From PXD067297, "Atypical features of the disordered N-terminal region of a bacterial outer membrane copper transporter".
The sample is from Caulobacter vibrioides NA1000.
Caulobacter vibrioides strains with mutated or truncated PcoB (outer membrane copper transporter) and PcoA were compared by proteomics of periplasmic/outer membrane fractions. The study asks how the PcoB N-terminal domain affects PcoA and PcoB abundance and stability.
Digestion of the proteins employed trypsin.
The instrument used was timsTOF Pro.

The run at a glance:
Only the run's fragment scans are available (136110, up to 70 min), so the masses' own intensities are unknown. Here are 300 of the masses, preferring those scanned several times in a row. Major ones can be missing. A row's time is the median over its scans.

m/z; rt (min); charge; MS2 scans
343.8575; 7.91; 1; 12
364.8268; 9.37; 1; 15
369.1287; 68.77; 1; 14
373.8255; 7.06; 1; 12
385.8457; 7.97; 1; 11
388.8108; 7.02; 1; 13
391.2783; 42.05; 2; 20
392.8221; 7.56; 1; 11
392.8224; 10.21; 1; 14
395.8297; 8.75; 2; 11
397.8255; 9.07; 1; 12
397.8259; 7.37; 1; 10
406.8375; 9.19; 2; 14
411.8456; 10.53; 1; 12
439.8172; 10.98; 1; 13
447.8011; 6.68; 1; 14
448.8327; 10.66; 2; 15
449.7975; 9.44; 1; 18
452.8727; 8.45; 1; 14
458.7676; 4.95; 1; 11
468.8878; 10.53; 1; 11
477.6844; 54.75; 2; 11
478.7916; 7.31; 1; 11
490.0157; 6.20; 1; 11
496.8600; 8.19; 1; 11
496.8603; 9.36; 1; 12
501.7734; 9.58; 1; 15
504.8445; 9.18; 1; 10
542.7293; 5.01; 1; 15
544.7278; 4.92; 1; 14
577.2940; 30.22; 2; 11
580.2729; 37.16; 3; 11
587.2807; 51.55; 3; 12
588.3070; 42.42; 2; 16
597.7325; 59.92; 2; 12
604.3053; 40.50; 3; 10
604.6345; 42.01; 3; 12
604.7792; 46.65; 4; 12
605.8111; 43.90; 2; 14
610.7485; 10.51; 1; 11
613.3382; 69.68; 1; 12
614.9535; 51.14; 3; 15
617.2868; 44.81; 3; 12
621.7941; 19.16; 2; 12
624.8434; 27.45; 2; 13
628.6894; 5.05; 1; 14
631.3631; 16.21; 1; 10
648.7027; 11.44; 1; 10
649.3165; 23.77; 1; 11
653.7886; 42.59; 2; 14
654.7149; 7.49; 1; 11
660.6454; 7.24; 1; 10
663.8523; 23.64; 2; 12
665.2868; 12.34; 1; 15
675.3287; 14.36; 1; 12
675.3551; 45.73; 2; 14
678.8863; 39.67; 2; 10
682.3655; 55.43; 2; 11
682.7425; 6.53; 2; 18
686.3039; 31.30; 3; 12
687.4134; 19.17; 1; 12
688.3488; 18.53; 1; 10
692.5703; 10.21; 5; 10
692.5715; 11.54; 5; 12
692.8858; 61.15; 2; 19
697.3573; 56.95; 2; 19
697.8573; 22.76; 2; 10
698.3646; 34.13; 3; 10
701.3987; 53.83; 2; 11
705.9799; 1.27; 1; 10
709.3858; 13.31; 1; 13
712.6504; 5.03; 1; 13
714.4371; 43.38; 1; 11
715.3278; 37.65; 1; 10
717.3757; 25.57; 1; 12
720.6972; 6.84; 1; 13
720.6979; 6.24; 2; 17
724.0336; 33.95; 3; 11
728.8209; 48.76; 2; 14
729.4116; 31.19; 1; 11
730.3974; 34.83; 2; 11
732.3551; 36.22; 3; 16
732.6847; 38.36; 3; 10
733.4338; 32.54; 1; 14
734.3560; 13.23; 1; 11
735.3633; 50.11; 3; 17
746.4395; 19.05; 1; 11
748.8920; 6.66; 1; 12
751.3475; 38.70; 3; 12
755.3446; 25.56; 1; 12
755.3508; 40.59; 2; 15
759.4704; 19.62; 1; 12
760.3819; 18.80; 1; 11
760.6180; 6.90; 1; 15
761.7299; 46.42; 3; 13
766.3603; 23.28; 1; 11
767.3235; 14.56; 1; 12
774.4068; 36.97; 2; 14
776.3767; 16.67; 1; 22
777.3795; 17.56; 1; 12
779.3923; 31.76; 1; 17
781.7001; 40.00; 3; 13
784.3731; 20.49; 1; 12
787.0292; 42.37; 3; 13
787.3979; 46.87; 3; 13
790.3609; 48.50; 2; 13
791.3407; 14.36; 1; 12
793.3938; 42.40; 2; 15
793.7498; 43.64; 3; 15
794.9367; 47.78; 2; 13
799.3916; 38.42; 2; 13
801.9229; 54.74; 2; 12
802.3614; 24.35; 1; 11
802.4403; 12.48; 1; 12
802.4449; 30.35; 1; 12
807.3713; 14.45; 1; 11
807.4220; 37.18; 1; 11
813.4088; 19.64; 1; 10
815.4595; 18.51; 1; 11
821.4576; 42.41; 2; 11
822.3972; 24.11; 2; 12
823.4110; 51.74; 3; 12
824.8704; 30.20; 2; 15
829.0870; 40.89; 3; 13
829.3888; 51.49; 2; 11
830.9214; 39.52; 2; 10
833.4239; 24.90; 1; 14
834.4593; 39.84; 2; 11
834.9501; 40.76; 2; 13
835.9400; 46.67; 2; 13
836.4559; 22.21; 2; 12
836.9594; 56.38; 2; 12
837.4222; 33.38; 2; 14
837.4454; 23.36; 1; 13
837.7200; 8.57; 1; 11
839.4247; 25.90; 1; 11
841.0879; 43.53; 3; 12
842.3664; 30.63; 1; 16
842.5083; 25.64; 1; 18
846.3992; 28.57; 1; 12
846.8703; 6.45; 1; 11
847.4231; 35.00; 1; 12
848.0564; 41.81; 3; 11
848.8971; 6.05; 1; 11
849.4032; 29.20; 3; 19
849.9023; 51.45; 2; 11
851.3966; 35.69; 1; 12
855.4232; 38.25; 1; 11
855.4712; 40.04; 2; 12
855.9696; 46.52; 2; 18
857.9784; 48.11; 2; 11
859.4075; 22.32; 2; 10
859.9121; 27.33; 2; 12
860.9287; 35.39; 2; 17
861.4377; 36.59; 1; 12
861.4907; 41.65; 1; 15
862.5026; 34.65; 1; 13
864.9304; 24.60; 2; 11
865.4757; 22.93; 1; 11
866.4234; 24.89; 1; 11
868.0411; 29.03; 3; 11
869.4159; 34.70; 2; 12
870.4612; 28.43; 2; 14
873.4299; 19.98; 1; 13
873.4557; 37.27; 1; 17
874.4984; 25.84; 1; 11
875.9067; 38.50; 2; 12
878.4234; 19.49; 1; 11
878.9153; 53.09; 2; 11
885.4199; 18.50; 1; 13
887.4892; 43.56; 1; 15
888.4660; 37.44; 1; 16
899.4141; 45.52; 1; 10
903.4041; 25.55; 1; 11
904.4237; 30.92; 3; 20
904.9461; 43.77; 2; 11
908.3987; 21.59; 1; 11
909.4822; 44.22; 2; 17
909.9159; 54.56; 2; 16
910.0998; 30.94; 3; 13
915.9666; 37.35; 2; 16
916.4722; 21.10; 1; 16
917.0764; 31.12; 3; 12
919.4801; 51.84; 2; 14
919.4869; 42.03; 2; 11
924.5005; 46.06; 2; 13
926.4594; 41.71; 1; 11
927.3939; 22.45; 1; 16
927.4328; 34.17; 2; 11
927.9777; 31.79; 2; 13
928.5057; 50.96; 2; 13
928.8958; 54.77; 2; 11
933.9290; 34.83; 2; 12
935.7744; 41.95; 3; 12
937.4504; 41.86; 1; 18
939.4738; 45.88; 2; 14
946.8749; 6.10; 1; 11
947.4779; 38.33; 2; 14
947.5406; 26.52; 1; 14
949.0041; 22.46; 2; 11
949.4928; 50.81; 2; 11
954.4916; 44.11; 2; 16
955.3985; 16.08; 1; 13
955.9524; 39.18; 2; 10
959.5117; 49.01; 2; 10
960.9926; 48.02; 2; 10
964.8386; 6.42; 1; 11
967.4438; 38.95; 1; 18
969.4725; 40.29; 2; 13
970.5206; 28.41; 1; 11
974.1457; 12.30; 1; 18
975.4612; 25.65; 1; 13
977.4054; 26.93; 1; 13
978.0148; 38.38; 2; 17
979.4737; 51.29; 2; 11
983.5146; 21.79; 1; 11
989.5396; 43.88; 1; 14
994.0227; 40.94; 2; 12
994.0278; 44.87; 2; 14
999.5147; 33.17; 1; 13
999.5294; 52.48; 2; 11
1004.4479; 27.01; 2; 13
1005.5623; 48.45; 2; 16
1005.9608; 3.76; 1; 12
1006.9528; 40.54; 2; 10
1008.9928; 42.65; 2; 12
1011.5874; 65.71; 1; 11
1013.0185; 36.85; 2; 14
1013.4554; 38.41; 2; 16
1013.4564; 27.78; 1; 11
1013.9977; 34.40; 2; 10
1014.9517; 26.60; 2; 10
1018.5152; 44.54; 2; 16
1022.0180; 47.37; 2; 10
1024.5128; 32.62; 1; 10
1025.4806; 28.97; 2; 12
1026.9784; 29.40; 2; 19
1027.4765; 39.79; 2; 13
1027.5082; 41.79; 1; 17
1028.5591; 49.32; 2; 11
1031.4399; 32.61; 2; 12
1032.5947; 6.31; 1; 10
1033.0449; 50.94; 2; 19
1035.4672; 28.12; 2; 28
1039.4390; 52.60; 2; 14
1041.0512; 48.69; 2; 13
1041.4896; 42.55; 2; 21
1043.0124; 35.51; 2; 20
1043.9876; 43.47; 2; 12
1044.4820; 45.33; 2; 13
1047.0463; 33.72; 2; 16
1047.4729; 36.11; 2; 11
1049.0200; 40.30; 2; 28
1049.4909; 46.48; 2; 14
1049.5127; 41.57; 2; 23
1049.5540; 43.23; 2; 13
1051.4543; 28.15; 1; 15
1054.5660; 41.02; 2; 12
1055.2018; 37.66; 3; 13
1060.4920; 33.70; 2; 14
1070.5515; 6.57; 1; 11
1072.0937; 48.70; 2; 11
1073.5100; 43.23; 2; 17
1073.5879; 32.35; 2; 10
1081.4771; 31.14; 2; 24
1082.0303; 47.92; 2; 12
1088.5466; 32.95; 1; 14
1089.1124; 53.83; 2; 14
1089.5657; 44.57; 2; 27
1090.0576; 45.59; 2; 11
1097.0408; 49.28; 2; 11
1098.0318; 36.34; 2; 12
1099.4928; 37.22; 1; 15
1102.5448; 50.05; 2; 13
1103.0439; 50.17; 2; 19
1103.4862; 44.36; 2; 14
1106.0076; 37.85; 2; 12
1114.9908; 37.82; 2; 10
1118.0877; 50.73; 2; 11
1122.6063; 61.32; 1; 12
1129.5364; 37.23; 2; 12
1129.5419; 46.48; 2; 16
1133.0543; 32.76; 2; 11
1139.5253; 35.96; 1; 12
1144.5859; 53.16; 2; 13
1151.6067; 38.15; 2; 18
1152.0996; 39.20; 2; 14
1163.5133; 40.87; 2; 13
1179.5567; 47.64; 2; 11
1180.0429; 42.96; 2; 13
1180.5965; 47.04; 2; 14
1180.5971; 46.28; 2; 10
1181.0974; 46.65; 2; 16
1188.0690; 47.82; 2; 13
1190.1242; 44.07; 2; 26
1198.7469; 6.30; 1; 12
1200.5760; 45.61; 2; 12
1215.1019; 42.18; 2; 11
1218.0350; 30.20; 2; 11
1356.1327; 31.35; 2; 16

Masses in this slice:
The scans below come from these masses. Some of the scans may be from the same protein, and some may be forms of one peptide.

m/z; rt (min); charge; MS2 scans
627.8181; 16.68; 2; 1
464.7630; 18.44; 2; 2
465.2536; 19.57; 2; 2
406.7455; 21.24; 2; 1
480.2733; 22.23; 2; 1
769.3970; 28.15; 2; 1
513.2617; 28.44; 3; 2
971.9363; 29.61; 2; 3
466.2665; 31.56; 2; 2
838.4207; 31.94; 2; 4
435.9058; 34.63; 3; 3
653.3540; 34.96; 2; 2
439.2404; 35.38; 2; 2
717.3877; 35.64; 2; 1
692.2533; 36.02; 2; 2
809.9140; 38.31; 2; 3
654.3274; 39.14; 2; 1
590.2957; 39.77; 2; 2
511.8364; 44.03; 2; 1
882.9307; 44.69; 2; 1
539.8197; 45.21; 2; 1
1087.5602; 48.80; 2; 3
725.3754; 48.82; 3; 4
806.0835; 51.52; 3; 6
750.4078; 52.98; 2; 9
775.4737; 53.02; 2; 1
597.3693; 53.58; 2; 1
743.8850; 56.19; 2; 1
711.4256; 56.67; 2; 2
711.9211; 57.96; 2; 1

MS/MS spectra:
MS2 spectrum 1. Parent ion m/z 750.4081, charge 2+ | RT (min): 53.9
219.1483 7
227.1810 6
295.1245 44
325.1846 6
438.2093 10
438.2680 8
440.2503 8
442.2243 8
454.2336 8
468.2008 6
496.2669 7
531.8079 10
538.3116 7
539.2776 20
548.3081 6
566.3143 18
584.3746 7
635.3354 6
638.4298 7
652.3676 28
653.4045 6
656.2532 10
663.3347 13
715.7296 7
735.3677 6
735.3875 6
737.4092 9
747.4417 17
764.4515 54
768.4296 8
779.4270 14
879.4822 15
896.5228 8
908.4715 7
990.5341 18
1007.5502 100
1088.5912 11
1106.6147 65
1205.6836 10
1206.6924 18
Best hit: VVENPIINQVVFE
Probability: 0.99
Protein: Outer membrane protein assembly factor BamA (bamA, A0A0H3C9L0)
Peaks accounted for:
1007.5502: b9
1106.6147: b10
295.1245: y2
652.3676: b6
539.2776: b5
990.5341: b9-NH3
747.4417: b7-H2O
879.4822: b8
1088.5912: b10-H2O
1205.6836: b11
442.2243: b4
438.2680: int(NPII)
735.3677: y6
635.3354: b6-NH3
325.1846: int(NPI)

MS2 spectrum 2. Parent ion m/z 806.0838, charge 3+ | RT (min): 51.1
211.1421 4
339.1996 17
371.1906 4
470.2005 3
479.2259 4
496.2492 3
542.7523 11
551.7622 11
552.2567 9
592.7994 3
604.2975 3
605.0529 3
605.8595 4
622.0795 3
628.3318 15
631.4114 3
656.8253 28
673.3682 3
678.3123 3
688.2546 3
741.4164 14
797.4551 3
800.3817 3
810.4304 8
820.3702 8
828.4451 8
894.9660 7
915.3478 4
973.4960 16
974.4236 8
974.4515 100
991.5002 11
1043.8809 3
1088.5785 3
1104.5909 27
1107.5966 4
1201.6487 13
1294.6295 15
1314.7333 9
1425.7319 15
Best hit: IEQGTVLSYLPIQPGDTVDSQR
Probability: 0.99
Protein: Outer membrane protein assembly factor BamA (bamA, A0A0H3C9L0)
Peaks accounted for:
974.4515: y9
656.8253: y12²⁺
1104.5909: b10
339.1996: int(PIQ)
973.4960: b9-H2O
628.3318: b6
1294.6295: y12-H2O
1425.7319: y13
741.4164: b7
1201.6487: b11
542.7523: y10-H2O²⁺
991.5002: b9
551.7622: y10²⁺
1314.7333: b12
828.4451: b8
820.3702: y7
810.4304: b8-H2O
894.9660: y16²⁺
371.1906: b3
479.2259: y9-NH3²⁺
211.1421: int(LP)
604.2975: y5

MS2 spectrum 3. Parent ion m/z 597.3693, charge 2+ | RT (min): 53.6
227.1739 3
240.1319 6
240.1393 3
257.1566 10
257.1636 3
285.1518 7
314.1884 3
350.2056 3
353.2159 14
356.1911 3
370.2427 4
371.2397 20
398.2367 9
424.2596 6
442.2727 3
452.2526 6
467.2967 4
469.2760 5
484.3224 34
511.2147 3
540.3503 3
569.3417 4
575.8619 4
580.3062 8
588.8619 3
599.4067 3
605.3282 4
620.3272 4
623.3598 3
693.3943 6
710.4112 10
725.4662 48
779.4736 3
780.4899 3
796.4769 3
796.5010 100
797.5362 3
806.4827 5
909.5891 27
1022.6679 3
Best hit: GNLLAQILPVR
Probability: 0.99
Protein: Outer membrane protein assembly factor BamA (bamA, A0A0H3C9L0)
Peaks accounted for:
796.5010: y7
725.4662: y6
484.3224: y4
909.5891: y8
371.2397: y3
710.4112: b7
398.2367: b4
580.3062: b6-NH3
285.1518: b3
693.3943: b7-NH3
452.2526: b5-NH3
469.2760: b5
806.4827: b8-NH3
467.2967: y4-NH3
370.2427: a4
779.4736: y7-NH3
227.1739: int(LL)
588.8619: prec-NH3²⁺
1022.6679: y9
257.1636: a3

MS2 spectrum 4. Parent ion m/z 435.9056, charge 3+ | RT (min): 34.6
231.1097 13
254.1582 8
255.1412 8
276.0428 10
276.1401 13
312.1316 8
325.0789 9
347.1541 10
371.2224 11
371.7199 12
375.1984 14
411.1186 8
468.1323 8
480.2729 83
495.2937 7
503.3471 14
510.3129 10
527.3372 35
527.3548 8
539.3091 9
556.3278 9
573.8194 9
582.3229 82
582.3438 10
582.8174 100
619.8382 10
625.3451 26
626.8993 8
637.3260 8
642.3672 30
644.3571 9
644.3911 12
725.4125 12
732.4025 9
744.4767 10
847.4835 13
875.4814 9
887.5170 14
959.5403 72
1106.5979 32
Best hit: AAGFAFVDVRPR
Probability: 0.99
Protein: Outer membrane protein assembly factor BamA (bamA, A0A0H3C9L0)
Peaks accounted for:
480.2729: y8²⁺
582.3229: y10²⁺
959.5403: y8
527.3372: y4
1106.5979: y9
642.3672: y5
625.3451: y5-NH3
371.2224: y6²⁺
510.3129: y4-NH3
254.1582: y2-H2O
255.1412: y2-NH3

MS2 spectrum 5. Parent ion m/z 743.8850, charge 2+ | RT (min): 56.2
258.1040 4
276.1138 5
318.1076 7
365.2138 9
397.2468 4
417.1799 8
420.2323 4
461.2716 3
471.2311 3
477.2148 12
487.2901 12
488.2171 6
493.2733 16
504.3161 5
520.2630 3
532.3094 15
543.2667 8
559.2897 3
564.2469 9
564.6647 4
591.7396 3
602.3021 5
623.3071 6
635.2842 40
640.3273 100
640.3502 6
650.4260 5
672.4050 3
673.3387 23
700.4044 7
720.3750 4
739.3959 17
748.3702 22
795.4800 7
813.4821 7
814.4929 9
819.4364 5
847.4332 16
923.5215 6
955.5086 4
Best hit: DAMVFAIVPPAVQE
Probability: 0.99
Protein: Efflux pump membrane transporter (acrB2, A0A0H3C4R5)
Peaks accounted for:
640.3273: y6
635.2842: b6
748.3702: b7
739.3959: y7
493.2733: int(PPAVQ)
847.4332: b8
564.2469: b5
543.2667: y5
417.1799: b4
318.1076: b3
623.3071: y6-NH3
923.5215: y9
276.1138: y2
819.4364: a8
720.3750: a7
258.1040: y2-H2O

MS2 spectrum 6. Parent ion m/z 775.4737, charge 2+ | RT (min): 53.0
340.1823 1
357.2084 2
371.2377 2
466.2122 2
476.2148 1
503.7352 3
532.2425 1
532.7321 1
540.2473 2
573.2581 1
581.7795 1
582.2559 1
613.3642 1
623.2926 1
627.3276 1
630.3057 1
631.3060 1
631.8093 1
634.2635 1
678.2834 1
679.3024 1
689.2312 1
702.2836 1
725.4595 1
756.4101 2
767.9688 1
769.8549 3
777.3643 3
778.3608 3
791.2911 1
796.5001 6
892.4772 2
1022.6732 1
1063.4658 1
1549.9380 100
Against scan 3, the neutral mass is about 356.21 Da heavier. Shared peaks include that scan's y3, y6, y7 and y9.
Best hit: KLDGNLLAQILPVR
Probability: 0.90
Protein: Outer membrane protein assembly factor BamA (bamA, A0A0H3C9L0)
Peaks accounted for:
1549.9380: prec
796.5001: y7
357.2084: b3
371.2377: y3
340.1823: b3-NH3
1022.6732: y9
725.4595: y6

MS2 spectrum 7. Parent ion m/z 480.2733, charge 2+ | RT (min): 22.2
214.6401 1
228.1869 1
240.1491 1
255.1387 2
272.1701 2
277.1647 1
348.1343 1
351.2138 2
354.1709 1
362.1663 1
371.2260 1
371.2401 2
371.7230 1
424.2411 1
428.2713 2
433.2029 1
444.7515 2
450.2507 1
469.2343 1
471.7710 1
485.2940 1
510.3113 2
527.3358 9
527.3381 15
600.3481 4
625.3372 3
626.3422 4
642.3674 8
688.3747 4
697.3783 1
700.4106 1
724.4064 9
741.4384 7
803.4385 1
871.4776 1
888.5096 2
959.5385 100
Against scan 4, the neutral mass is about 346.16 Da lighter. Recurring here: that scan's y4, y5 and y6²⁺.
Best hit: AFVDVRPR
Probability: 0.99
Protein: Outer membrane protein assembly factor BamA (bamA, A0A0H3C9L0)
Peaks accounted for:
959.5385: prec
527.3381: y4
724.4064: y6-NH3
642.3674: y5
741.4384: y6
688.3747: b6
625.3372: y5-NH3
888.5096: y7
510.3113: y4-NH3
272.1701: y2
428.2713: y3
444.7515: y7²⁺
371.2260: y6²⁺
433.2029: b4
871.4776: y7-NH3

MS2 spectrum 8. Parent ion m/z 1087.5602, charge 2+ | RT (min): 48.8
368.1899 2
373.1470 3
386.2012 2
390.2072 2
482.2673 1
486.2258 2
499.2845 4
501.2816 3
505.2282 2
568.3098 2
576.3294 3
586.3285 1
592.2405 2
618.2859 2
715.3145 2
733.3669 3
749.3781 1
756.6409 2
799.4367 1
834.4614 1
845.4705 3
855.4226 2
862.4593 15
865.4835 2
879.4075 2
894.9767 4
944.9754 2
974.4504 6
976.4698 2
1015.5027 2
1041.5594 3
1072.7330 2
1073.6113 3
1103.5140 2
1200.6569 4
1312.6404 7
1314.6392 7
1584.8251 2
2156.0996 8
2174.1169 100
Compared with scan 2, the neutral mass is about 242.12 Da lighter. Recurring here: that scan's y9. Shifted by that mass: that scan's b6 to 386.2012 (b4 here), b7 to 499.2845 (b5 here), b9 to 749.3781 (b7 here), b10 to 862.4593 (b8 here).
Best hit: QGTVLSYLPIQPGDTVDSQR
Probability: 0.90
Protein: Outer membrane protein assembly factor BamA (bamA, A0A0H3C9L0)
Peaks accounted for:
862.4593: b8
1312.6404: y12
974.4504: y9
499.2845: b5
1200.6569: b11
386.2012: b4
390.2072: y3
505.2282: y4
568.3098: b6-H2O
368.1899: b4-H2O
834.4614: a8
749.3781: b7

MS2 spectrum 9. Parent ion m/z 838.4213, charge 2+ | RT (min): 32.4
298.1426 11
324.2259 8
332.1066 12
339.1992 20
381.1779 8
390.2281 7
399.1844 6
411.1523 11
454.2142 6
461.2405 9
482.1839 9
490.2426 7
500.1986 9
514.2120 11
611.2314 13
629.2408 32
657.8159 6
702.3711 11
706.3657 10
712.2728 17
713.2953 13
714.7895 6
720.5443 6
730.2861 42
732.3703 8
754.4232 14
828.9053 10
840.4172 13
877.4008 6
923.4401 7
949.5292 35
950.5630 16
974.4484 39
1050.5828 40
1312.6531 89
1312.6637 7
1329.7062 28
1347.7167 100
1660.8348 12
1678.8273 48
Against scan 8, the neutral mass is about 498.28 Da lighter. Shared peaks include scan 8's y9 and y12. Shifted by that mass: scan 8's b11 to 702.3711 (b6 here).
Best hit: SYLPIQPGDTVDSQR
Probability: 0.60
Protein: Outer membrane protein assembly factor BamA (bamA, A0A0H3C9L0), if the peptide is right
Peaks accounted for:
1312.6531: y12
974.4484: y9
702.3711: b6
461.2405: b4
324.2259: int(LPI)
877.4008: y8

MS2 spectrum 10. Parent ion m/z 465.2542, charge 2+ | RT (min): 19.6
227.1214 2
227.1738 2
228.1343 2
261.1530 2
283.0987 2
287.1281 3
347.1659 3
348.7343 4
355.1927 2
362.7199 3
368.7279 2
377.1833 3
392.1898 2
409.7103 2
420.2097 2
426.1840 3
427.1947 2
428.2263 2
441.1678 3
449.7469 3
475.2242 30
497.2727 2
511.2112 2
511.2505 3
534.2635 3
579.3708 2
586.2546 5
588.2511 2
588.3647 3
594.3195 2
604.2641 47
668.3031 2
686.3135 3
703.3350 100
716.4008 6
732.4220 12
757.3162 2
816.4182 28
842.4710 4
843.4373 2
Best hit: ILVQ[Deamidated]GNER
Probability: 0.99
Protein: Outer membrane protein assembly factor BamA (bamA, A0A0H3C9L0)
Peaks accounted for:
703.3350: y6
604.2641: y5
475.2242: y4
816.4182: y7
586.2546: y5-H2O
686.3135: y6-NH3
227.1738: b2

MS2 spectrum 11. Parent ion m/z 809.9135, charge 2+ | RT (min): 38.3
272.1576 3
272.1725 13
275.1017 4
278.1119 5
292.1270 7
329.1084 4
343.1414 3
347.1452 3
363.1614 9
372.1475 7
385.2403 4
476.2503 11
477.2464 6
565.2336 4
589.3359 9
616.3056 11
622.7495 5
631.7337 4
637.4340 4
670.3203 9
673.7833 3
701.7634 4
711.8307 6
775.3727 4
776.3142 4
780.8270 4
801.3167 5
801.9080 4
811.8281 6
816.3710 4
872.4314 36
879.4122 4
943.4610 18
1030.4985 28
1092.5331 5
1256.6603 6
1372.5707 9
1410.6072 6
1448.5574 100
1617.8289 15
Best hit: YQALISAPGVTMDPR
Probability: 0.99
Protein: GNAT-family holdfast biogenesis protein HfsK (hfsK, A0A0H3CE47)
Peaks accounted for:
872.4314: y8
1030.4985: y10
943.4610: y9
272.1725: y2
476.2503: b4
363.1614: b3
589.3359: b5
292.1270: b2
1256.6603: y12
385.2403: int(ALIS)
775.3727: y7
275.1017: b2-NH3
272.1576: int(ISA)

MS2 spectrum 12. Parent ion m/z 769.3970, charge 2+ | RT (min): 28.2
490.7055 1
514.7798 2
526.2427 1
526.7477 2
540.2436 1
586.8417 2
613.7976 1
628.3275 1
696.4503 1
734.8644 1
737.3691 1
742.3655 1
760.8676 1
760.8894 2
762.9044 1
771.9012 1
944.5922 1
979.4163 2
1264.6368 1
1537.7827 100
Best hit: YSDNDLRDVIVTK
Probability: 0.60
Protein: Outer membrane protein assembly factor BamA (bamA, A0A0H3C9L0), if the peptide is right
Peaks accounted for:
1537.7827: prec
760.8894: prec-NH3²⁺
586.8417: y10²⁺
979.4163: b8

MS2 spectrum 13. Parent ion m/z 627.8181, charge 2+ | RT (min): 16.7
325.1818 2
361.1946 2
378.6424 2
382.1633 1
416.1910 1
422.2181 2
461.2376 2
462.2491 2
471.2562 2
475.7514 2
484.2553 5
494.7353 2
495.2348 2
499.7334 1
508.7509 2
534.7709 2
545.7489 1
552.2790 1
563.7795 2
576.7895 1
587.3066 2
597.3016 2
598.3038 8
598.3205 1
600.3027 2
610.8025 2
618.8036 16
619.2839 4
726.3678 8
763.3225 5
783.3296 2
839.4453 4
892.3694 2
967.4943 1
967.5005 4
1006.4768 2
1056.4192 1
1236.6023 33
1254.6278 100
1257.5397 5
Best hit: WTQLQHGQTR
Probability: 0.99
Protein: GNAT-family holdfast biogenesis protein HfsK (hfsK, A0A0H3CE47)
Peaks accounted for:
1254.6278: prec
726.3678: y6
598.3038: y5
484.2553: y8²⁺
839.4453: y7
967.5005: y8
471.2562: int(TQLQ)
416.1910: b3

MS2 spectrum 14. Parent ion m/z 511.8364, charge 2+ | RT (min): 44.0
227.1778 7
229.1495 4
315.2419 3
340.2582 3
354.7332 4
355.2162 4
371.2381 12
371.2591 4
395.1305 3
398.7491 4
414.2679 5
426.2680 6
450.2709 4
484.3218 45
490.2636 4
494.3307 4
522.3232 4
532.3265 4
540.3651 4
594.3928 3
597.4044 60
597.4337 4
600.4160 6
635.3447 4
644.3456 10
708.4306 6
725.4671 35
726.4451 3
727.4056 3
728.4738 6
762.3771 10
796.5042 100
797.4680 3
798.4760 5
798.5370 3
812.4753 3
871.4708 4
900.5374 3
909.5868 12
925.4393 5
Relative to scan 3, the neutral mass is about 171.07 Da lighter. Recurring here: that scan's y3, y4, y6, y7 and y8. Shifted by that mass: scan 3's b4 to 227.1778 (b2 here).
Best hit: LLAQILPVR
Probability: 0.99
Protein: Outer membrane protein assembly factor BamA (bamA, A0A0H3C9L0)
Peaks accounted for:
796.5042: y7
597.4044: y5
484.3218: y4
725.4671: y6
371.2381: y3
909.5868: y8
227.1778: b2
708.4306: y6-NH3
426.2680: b4
398.7491: y7²⁺
522.3232: b5-NH3

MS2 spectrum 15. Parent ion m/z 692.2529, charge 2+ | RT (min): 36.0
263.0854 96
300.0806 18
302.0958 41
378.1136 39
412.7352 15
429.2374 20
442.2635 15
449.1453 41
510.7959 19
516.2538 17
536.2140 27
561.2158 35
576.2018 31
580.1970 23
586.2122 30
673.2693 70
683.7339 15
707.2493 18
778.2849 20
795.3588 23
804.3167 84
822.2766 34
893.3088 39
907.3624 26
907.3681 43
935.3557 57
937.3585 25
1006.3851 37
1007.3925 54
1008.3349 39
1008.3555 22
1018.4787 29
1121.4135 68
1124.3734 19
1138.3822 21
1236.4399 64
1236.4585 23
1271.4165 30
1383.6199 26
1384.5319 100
Best hit: IDFC[Carbamidomethyl]HMMADDE
Probability: 0.99
Protein: GNAT-family holdfast biogenesis protein HfsK (hfsK, A0A0H3CE47)
Peaks accounted for:
263.0854: y2
804.3167: b6
673.2693: b5
1121.4135: b9
1236.4399: b10
935.3557: b7
449.1453: y4
302.0958: int(ADD)
1008.3349: y8
378.1136: y3
1006.3851: b8
561.2158: b9²⁺
576.2018: int(FC[Carbamidomethyl]HM)
536.2140: b4
907.3624: a7
580.1970: y5
683.7339: prec-NH3²⁺

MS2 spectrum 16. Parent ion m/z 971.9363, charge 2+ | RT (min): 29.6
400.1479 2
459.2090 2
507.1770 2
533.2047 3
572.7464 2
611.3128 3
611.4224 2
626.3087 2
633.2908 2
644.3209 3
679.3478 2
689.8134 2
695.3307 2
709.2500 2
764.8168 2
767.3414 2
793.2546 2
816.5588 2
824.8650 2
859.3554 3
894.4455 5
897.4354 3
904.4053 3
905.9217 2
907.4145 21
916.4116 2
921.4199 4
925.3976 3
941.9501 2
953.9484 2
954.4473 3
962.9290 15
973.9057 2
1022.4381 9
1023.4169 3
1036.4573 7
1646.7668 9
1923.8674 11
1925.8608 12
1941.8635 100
Best hit: ILTSNDNYDPDRIEYD
Probability: 0.90
Protein: Outer membrane protein assembly factor BamA (bamA, A0A0H3C9L0)
Peaks accounted for:
907.4145: y7
962.9290: prec-H2O²⁺
1022.4381: y8
1646.7668: b14
1036.4573: b9
921.4199: b8
904.4053: b8-NH3
644.3209: b6
611.3128: int(PDRIE)
695.3307: y5
626.3087: b6-H2O
764.8168: y12²⁺

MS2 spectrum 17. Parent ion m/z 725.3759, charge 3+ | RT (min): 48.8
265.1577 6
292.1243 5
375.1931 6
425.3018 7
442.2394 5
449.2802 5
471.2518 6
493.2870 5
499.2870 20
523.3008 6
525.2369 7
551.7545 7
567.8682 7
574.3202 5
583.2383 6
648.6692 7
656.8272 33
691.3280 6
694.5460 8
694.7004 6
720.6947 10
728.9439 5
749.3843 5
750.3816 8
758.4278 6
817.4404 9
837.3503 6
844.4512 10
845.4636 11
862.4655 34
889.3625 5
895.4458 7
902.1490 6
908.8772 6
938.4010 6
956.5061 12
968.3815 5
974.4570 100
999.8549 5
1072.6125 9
The same neutral mass as scan 8, in a different charge state and at about the same time. Shared peaks include scan 8's b5, b7, b8 and y9.
Best hit: QGTVLSYLPIQPGDTVDSQR
Probability: 0.90
Protein: Outer membrane protein assembly factor BamA (bamA, A0A0H3C9L0)
Peaks accounted for:
974.4570: y9
862.4655: b8
656.8272: y12²⁺
499.2870: b5
844.4512: b8-H2O
1072.6125: b10
551.7545: y10²⁺
749.3843: b7

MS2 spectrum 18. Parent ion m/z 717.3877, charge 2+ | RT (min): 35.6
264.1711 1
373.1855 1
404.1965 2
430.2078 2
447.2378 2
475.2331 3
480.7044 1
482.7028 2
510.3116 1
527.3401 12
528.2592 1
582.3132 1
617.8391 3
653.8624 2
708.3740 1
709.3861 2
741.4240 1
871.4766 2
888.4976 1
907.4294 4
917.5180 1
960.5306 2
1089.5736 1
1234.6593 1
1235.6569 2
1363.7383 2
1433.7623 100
Compared with scan 4, the neutral mass is about 128.07 Da heavier. Shared peaks include that scan's y4 and y10²⁺. Shifted by that mass: scan 4's y9 to 1234.6593 (y11 here).
Best hit: AGAAGFAFVDVRPR
Probability: 0.90
Protein: Outer membrane protein assembly factor BamA (bamA, A0A0H3C9L0)
Peaks accounted for:
1433.7623: prec
527.3401: y4
907.4294: b10
475.2331: b6
617.8391: y11²⁺
871.4766: y7-NH3
1235.6569: y11 13C
510.3116: y4-NH3
1234.6593: y11
1089.5736: y9-NH3
741.4240: y6
708.3740: prec-H2O²⁺
888.4976: y7
582.3132: y10²⁺
528.2592: b7-H2O

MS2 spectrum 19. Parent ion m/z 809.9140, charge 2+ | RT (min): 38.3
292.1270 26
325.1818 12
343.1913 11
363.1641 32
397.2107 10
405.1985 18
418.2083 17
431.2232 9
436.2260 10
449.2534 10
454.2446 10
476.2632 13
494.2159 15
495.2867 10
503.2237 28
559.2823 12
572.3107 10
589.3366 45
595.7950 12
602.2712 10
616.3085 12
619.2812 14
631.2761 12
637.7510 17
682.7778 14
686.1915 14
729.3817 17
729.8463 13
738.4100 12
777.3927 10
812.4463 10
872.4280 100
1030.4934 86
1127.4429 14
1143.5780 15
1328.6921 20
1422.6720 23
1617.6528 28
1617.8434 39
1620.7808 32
The same precursor as scan 11 and at about the same time. Shared peaks include that scan's b2, b3, b5, y8 and y10.
Best hit: YQALISAPGVTMDPR
Probability: 0.90
Protein: GNAT-family holdfast biogenesis protein HfsK (hfsK, A0A0H3CE47)
Peaks accounted for:
872.4280: y8
1030.4934: y10
589.3366: b5
363.1641: b3
292.1270: b2
729.3817: b7-H2O
1143.5780: y11
619.2812: y5
572.3107: b5-NH3

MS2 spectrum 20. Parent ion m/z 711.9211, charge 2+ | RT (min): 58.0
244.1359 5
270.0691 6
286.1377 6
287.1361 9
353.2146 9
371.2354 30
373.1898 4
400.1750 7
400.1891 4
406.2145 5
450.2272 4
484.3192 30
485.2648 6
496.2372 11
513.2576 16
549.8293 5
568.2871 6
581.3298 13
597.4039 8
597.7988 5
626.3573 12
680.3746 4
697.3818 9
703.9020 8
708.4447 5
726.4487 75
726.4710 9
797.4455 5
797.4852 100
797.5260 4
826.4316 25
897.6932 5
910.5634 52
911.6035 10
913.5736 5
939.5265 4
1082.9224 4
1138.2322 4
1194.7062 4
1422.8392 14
Compared with scan 3, this peptide measures about 229.10 Da heavier. Shared peaks include that scan's y3 and y4. Moved by the same mass: that scan's b7 to 939.5265 (b9 here).
Best hit: LDGNLLAQ[Deamidated]ILPVR
Probability: 0.99
Protein: Outer membrane protein assembly factor BamA (bamA, A0A0H3C9L0)
Peaks accounted for:
797.4852: y7
726.4487: y6
910.5634: y8
371.2354: y3
484.3192: y4
826.4316: b8
513.2576: b5
626.3573: b6
496.2372: b5-NH3
697.3818: b7
597.4039: y5
286.1377: b3
485.2648: a5
680.3746: b7-NH3
400.1891: b4
1194.7062: y11
939.5265: b9

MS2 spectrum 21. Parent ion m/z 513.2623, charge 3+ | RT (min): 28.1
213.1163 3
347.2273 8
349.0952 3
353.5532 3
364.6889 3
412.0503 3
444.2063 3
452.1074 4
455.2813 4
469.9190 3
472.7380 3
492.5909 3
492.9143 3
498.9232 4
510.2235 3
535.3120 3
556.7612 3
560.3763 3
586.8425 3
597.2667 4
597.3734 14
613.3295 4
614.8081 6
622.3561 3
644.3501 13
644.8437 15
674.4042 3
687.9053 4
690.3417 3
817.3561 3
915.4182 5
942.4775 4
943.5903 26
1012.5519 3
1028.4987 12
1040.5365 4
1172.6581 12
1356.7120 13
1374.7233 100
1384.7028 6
Best hit: YSDNDLRDVIVTK
Probability: 0.99
Protein: Outer membrane protein assembly factor BamA (bamA, A0A0H3C9L0)
Peaks accounted for:
1374.7233: y12
943.5903: y8
1356.7120: y12-H2O
644.3501: y11²⁺
1172.6581: y10
347.2273: y3
586.8425: y10²⁺
674.4042: y6

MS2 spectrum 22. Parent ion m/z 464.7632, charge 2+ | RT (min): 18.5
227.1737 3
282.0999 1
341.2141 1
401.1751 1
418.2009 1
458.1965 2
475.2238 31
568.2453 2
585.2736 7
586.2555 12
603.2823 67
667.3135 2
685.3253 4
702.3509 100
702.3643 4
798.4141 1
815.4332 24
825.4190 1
Compared with scan 10, the neutral mass is about 0.98 Da lighter. The peaks in common include that scan's b2 and y4. Moved by the same mass: scan 10's y5 to 603.2823, y6 to 702.3509, y7 to 815.4332.
Best hit: ILVQGNER
Probability: 0.99
Protein: Outer membrane protein assembly factor BamA (bamA, A0A0H3C9L0)
Peaks accounted for:
702.3509: y6
603.2823: y5
475.2238: y4
815.4332: y7
586.2555: y5-NH3
585.2736: y5-H2O
685.3253: y6-NH3
227.1737: b2
458.1965: y4-NH3
798.4141: y7-NH3
401.1751: y3-NH3
418.2009: y3
341.2141: int(LVQ)

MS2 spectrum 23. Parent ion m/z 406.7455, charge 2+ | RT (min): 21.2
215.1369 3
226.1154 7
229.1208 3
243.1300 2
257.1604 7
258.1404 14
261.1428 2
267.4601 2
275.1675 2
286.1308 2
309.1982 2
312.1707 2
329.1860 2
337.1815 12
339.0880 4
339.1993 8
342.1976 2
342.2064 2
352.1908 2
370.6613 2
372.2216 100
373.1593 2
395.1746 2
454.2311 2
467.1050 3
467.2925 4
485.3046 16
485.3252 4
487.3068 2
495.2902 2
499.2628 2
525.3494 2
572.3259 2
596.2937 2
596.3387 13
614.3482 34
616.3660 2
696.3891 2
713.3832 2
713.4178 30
Best hit: VVELPQK
Probability: 0.99
Protein: Outer membrane protein assembly factor BamA (bamA, A0A0H3C9L0)
Peaks accounted for:
372.2216: y3
614.3482: y5
713.4178: y6
485.3046: y4
258.1404: y2-NH3
596.3387: y5-H2O
339.1993: int(LPQ)
226.1154: int(PQ)
257.1604: y2-H2O
467.2925: y4-H2O
215.1369: int(EL-CO)
275.1675: y2
243.1300: int(EL)
342.1976: int(VEL)
696.3891: y6-NH3

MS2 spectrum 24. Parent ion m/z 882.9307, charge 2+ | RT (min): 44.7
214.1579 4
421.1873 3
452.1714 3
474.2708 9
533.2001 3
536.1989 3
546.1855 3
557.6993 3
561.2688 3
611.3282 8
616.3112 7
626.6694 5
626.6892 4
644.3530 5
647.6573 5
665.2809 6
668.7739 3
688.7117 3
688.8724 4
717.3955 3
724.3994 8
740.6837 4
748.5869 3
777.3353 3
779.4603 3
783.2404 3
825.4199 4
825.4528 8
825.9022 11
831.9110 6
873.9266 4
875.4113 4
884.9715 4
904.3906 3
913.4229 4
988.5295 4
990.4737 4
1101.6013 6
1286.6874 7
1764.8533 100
Best hit: DTDFGGALYTLHLGER
Probability: 0.99
Protein: GNAT-family holdfast biogenesis protein HfsK (hfsK, A0A0H3CE47)
Peaks accounted for:
1764.8533: prec
474.2708: y4
724.3994: y6
611.3282: y5
825.4528: y7
1286.6874: y12
1101.6013: y9
873.9266: prec-H2O²⁺
825.4199: y15²⁺
988.5295: y8
536.1989: b5
777.3353: b8

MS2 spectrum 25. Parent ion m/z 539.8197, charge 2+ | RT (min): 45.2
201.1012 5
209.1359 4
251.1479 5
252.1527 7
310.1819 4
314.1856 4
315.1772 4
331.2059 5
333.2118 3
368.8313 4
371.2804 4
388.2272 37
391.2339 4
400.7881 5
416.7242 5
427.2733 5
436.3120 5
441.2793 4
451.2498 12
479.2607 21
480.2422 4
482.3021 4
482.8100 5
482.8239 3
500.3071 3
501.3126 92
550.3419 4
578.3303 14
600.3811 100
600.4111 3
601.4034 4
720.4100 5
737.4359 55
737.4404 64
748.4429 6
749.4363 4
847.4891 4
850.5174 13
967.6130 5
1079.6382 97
Best hit: DLLHVLGVGR
Probability: 0.99
Protein: GNAT-family holdfast biogenesis protein HfsK (hfsK, A0A0H3CE47)
Peaks accounted for:
600.3811: y6
501.3126: y5
737.4404: y7
388.2272: y4
479.2607: b4
578.3303: b5
850.5174: y8
748.4429: b7
331.2059: y3
251.1479: int(LH)
720.4100: y7-NH3
314.1856: y3-NH3
482.3021: y9²⁺
847.4891: b8

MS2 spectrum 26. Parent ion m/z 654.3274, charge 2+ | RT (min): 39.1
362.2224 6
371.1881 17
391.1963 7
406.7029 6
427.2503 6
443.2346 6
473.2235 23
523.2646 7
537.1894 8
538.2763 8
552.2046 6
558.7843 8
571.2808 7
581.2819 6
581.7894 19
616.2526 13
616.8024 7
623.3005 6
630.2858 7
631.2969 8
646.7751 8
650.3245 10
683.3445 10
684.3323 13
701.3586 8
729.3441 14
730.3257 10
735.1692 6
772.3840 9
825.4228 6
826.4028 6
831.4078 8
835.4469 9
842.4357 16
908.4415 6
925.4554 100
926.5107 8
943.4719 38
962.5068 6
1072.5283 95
Best hit: IEQATDALTFAAG
Probability: 0.60
Protein: Outer membrane protein assembly factor BamA (bamA, A0A0H3C9L0), if the peptide is right
Peaks accounted for:
925.4554: b9-H2O
1072.5283: b10-H2O
943.4719: b9
371.1881: b3
842.4357: b8
729.3441: b7
391.1963: int(TFAA)

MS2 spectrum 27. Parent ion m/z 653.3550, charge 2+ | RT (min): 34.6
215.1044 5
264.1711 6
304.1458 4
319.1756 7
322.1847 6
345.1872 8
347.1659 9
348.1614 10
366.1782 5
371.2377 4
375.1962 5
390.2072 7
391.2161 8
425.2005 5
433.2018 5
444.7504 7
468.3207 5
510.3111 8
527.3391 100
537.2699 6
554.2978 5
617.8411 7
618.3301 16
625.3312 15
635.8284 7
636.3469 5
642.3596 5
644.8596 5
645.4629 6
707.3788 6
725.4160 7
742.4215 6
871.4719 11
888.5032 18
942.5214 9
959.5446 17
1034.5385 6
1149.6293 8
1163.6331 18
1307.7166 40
The same neutral mass as scan 4, in a different charge state and at about the same time. The peaks in common include scan 4's y4, y5 and y8.
Best hit: AAGFAFVDVRPR
Probability: 0.99
Protein: Outer membrane protein assembly factor BamA (bamA, A0A0H3C9L0)
Peaks accounted for:
527.3391: y4
1163.6331: y10
888.5032: y7
959.5446: y8
625.3312: y5-NH3
871.4719: y7-NH3
347.1659: b4
942.5214: y8-NH3
510.3111: y4-NH3
319.1756: a4
444.7504: y7²⁺
617.8411: y11²⁺
1034.5385: b10
366.1782: int(FAF)
642.3596: y5

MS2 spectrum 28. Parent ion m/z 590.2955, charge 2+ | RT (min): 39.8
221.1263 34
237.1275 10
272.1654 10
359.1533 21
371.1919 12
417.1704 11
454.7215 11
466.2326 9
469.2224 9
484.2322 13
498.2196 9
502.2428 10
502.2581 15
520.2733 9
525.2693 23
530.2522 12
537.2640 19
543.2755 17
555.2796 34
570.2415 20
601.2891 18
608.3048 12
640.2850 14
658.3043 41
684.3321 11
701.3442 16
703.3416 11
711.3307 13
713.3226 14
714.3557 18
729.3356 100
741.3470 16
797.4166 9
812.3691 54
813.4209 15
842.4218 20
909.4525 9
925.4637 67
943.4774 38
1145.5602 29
Best hit: IEQATDALTFA
Probability: 0.99
Protein: Outer membrane protein assembly factor BamA (bamA, A0A0H3C9L0)
Peaks accounted for:
729.3356: b7
925.4637: b9-H2O
658.3043: b6
943.4774: b9
525.2693: b5-H2O
359.1533: int(ATDA)
842.4218: b8
543.2755: b5
701.3442: a7
640.2850: b6-H2O
711.3307: b7-H2O
371.1919: b3
237.1275: y2

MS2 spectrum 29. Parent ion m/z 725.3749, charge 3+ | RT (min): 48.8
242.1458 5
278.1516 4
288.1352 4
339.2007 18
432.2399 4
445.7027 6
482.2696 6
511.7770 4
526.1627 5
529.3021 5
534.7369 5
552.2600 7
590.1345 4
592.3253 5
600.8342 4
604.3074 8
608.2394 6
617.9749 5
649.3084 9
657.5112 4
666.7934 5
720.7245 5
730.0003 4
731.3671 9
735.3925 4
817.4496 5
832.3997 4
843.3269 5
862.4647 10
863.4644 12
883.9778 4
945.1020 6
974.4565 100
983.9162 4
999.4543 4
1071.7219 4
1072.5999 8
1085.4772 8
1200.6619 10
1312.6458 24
The same neutral mass as scan 8, in a different charge state and at about the same time. The peaks in common include that scan's b8, b11, y9 and y12.
Best hit: QGTVLSYLPIQPGDTVDSQR
Probability: 0.60
Protein: Outer membrane protein assembly factor BamA (bamA, A0A0H3C9L0), if the peptide is right
Peaks accounted for:
974.4565: y9
1312.6458: y12
339.2007: int(PIQ)
1200.6619: b11
862.4647: b8
731.3671: b7-H2O
1072.5999: b10
604.3074: y5
1085.4772: y10-NH3

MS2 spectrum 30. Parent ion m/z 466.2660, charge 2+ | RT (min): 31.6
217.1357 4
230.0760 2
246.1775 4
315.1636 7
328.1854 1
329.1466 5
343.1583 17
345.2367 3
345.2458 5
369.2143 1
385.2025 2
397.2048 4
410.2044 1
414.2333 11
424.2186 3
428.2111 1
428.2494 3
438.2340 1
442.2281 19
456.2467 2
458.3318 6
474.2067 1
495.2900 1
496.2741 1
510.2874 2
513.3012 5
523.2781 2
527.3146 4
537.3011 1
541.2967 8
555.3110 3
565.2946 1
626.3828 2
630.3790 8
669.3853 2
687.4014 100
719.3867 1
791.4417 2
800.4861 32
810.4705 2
Best hit: MLGGDLVVK
Probability: 0.99
Protein: Outer membrane protein assembly factor BamA (bamA, A0A0H3C9L0)
Peaks accounted for:
687.4014: y7
800.4861: y8
343.1583: int(LGGD)
630.3790: y6
458.3318: y4
345.2458: y3
217.1357: a2
246.1775: y2
669.3853: y7-H2O
230.0760: int(GGD)
474.2067: b5
328.1854: int(DLV)

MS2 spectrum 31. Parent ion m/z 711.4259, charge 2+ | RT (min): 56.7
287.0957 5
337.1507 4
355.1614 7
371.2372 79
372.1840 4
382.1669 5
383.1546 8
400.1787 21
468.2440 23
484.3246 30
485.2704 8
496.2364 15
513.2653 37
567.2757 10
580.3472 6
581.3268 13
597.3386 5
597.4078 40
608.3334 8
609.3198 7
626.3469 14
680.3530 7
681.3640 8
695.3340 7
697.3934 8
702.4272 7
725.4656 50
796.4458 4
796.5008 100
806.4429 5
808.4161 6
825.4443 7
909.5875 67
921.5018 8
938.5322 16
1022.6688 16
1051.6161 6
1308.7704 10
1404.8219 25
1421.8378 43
Relative to scan 20, the neutral mass is about 0.99 Da lighter. Shared peaks include that scan's b4, b5, b6, b7, y3, y4 and y5. Moved by the same mass: that scan's b8 to 825.4443, b9 to 938.5322, y6 to 725.4656, y7 to 796.5008, y8 to 909.5875.
Best hit: LDGNLLAQILPVR
Probability: 0.99
Protein: Outer membrane protein assembly factor BamA (bamA, A0A0H3C9L0)
Peaks accounted for:
796.5008: y7
371.2372: y3
909.5875: y8
725.4656: y6
1421.8378: prec
597.4078: y5
513.2653: b5
484.3246: y4
400.1787: b4
938.5322: b9
1022.6688: y9
496.2364: b5-NH3
626.3469: b6
1308.7704: y12
921.5018: b9-NH3
608.3334: b6-H2O
697.3934: b7
383.1546: b4-NH3
485.2704: a5
609.3198: b6-NH3
825.4443: b8
702.4272: prec-H2O²⁺
680.3530: b7-NH3
1051.6161: b10
808.4161: b8-NH3
287.0957: int(DGN)
382.1669: b4-H2O
372.1840: a4

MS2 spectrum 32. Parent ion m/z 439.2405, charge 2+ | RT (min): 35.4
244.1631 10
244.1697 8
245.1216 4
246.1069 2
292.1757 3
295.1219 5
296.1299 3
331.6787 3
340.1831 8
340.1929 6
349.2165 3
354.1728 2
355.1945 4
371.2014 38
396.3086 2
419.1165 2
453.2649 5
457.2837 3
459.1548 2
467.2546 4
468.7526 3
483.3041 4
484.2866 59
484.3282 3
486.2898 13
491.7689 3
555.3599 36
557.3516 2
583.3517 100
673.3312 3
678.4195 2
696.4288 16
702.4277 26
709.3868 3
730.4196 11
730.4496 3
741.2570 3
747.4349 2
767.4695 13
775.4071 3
Best hit: RVDLVFE
Probability: 0.80
Protein: Outer membrane protein assembly factor BamA (bamA, A0A0H3C9L0), if the peptide is right
Peaks accounted for:
583.3517: b5
484.2866: b4
371.2014: b3
555.3599: a5
702.4277: a6
730.4196: b6
467.2546: b4-NH3
354.1728: b3-NH3

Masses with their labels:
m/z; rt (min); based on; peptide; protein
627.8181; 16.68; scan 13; WTQLQHGQTR; hfsK
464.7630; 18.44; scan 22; ILVQGNER; bamA
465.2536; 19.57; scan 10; ILVQ[Deamidated]GNER; bamA
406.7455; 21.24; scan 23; VVELPQK; bamA
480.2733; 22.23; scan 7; AFVDVRPR; bamA
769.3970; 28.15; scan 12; YSDNDLRDVIVTK (uncertain); bamA, if the peptide is right
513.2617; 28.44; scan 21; YSDNDLRDVIVTK; bamA
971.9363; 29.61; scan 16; ILTSNDNYDPDRIEYD; bamA
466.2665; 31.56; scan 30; MLGGDLVVK; bamA
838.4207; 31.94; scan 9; SYLPIQPGDTVDSQR (uncertain); bamA, if the peptide is right
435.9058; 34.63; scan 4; AAGFAFVDVRPR; bamA
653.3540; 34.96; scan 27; AAGFAFVDVRPR; bamA
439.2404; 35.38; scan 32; RVDLVFE (uncertain); bamA, if the peptide is right
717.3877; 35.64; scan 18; AGAAGFAFVDVRPR; bamA
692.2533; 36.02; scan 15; IDFC[Carbamidomethyl]HMMADDE; hfsK
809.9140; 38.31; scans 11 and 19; YQALISAPGVTMDPR; hfsK
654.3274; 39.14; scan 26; IEQATDALTFAAG (uncertain); bamA, if the peptide is right
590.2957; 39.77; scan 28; IEQATDALTFA; bamA
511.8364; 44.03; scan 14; LLAQILPVR; bamA
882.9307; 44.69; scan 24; DTDFGGALYTLHLGER; hfsK
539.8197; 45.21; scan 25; DLLHVLGVGR; hfsK
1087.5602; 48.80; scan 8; QGTVLSYLPIQPGDTVDSQR; bamA
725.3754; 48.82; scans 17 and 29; QGTVLSYLPIQPGDTVDSQR; bamA
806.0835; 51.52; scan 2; IEQGTVLSYLPIQPGDTVDSQR; bamA
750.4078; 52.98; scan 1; VVENPIINQVVFE; bamA
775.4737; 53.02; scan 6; KLDGNLLAQILPVR; bamA
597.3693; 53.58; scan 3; GNLLAQILPVR; bamA
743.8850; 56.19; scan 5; DAMVFAIVPPAVQE; acrB2
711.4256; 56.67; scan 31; LDGNLLAQILPVR; bamA
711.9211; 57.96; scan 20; LDGNLLAQ[Deamidated]ILPVR; bamA

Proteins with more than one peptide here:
- Scans 1, 2, 3, 4, 6, 7, 8, 10, 14, 16, 17, 18, 20, 21, 22, 23, 27, 28, 30 and 31: 16 peptides of Outer membrane protein assembly factor BamA (bamA, A0A0H3C9L0). These scans cover residues 47-76, 97-118, 170-176, 203-215, 222-237, 294-307 and 317-341 of its 787 residues. Scans 9, 12, 26, 29 and 32 may belong here too.
- Scans 11, 13, 15, 19, 24 and 25: 5 peptides of GNAT-family holdfast biogenesis protein HfsK (hfsK, A0A0H3CE47). These scans cover residues 19-28, 88-123 and 225-240 of its 361 residues.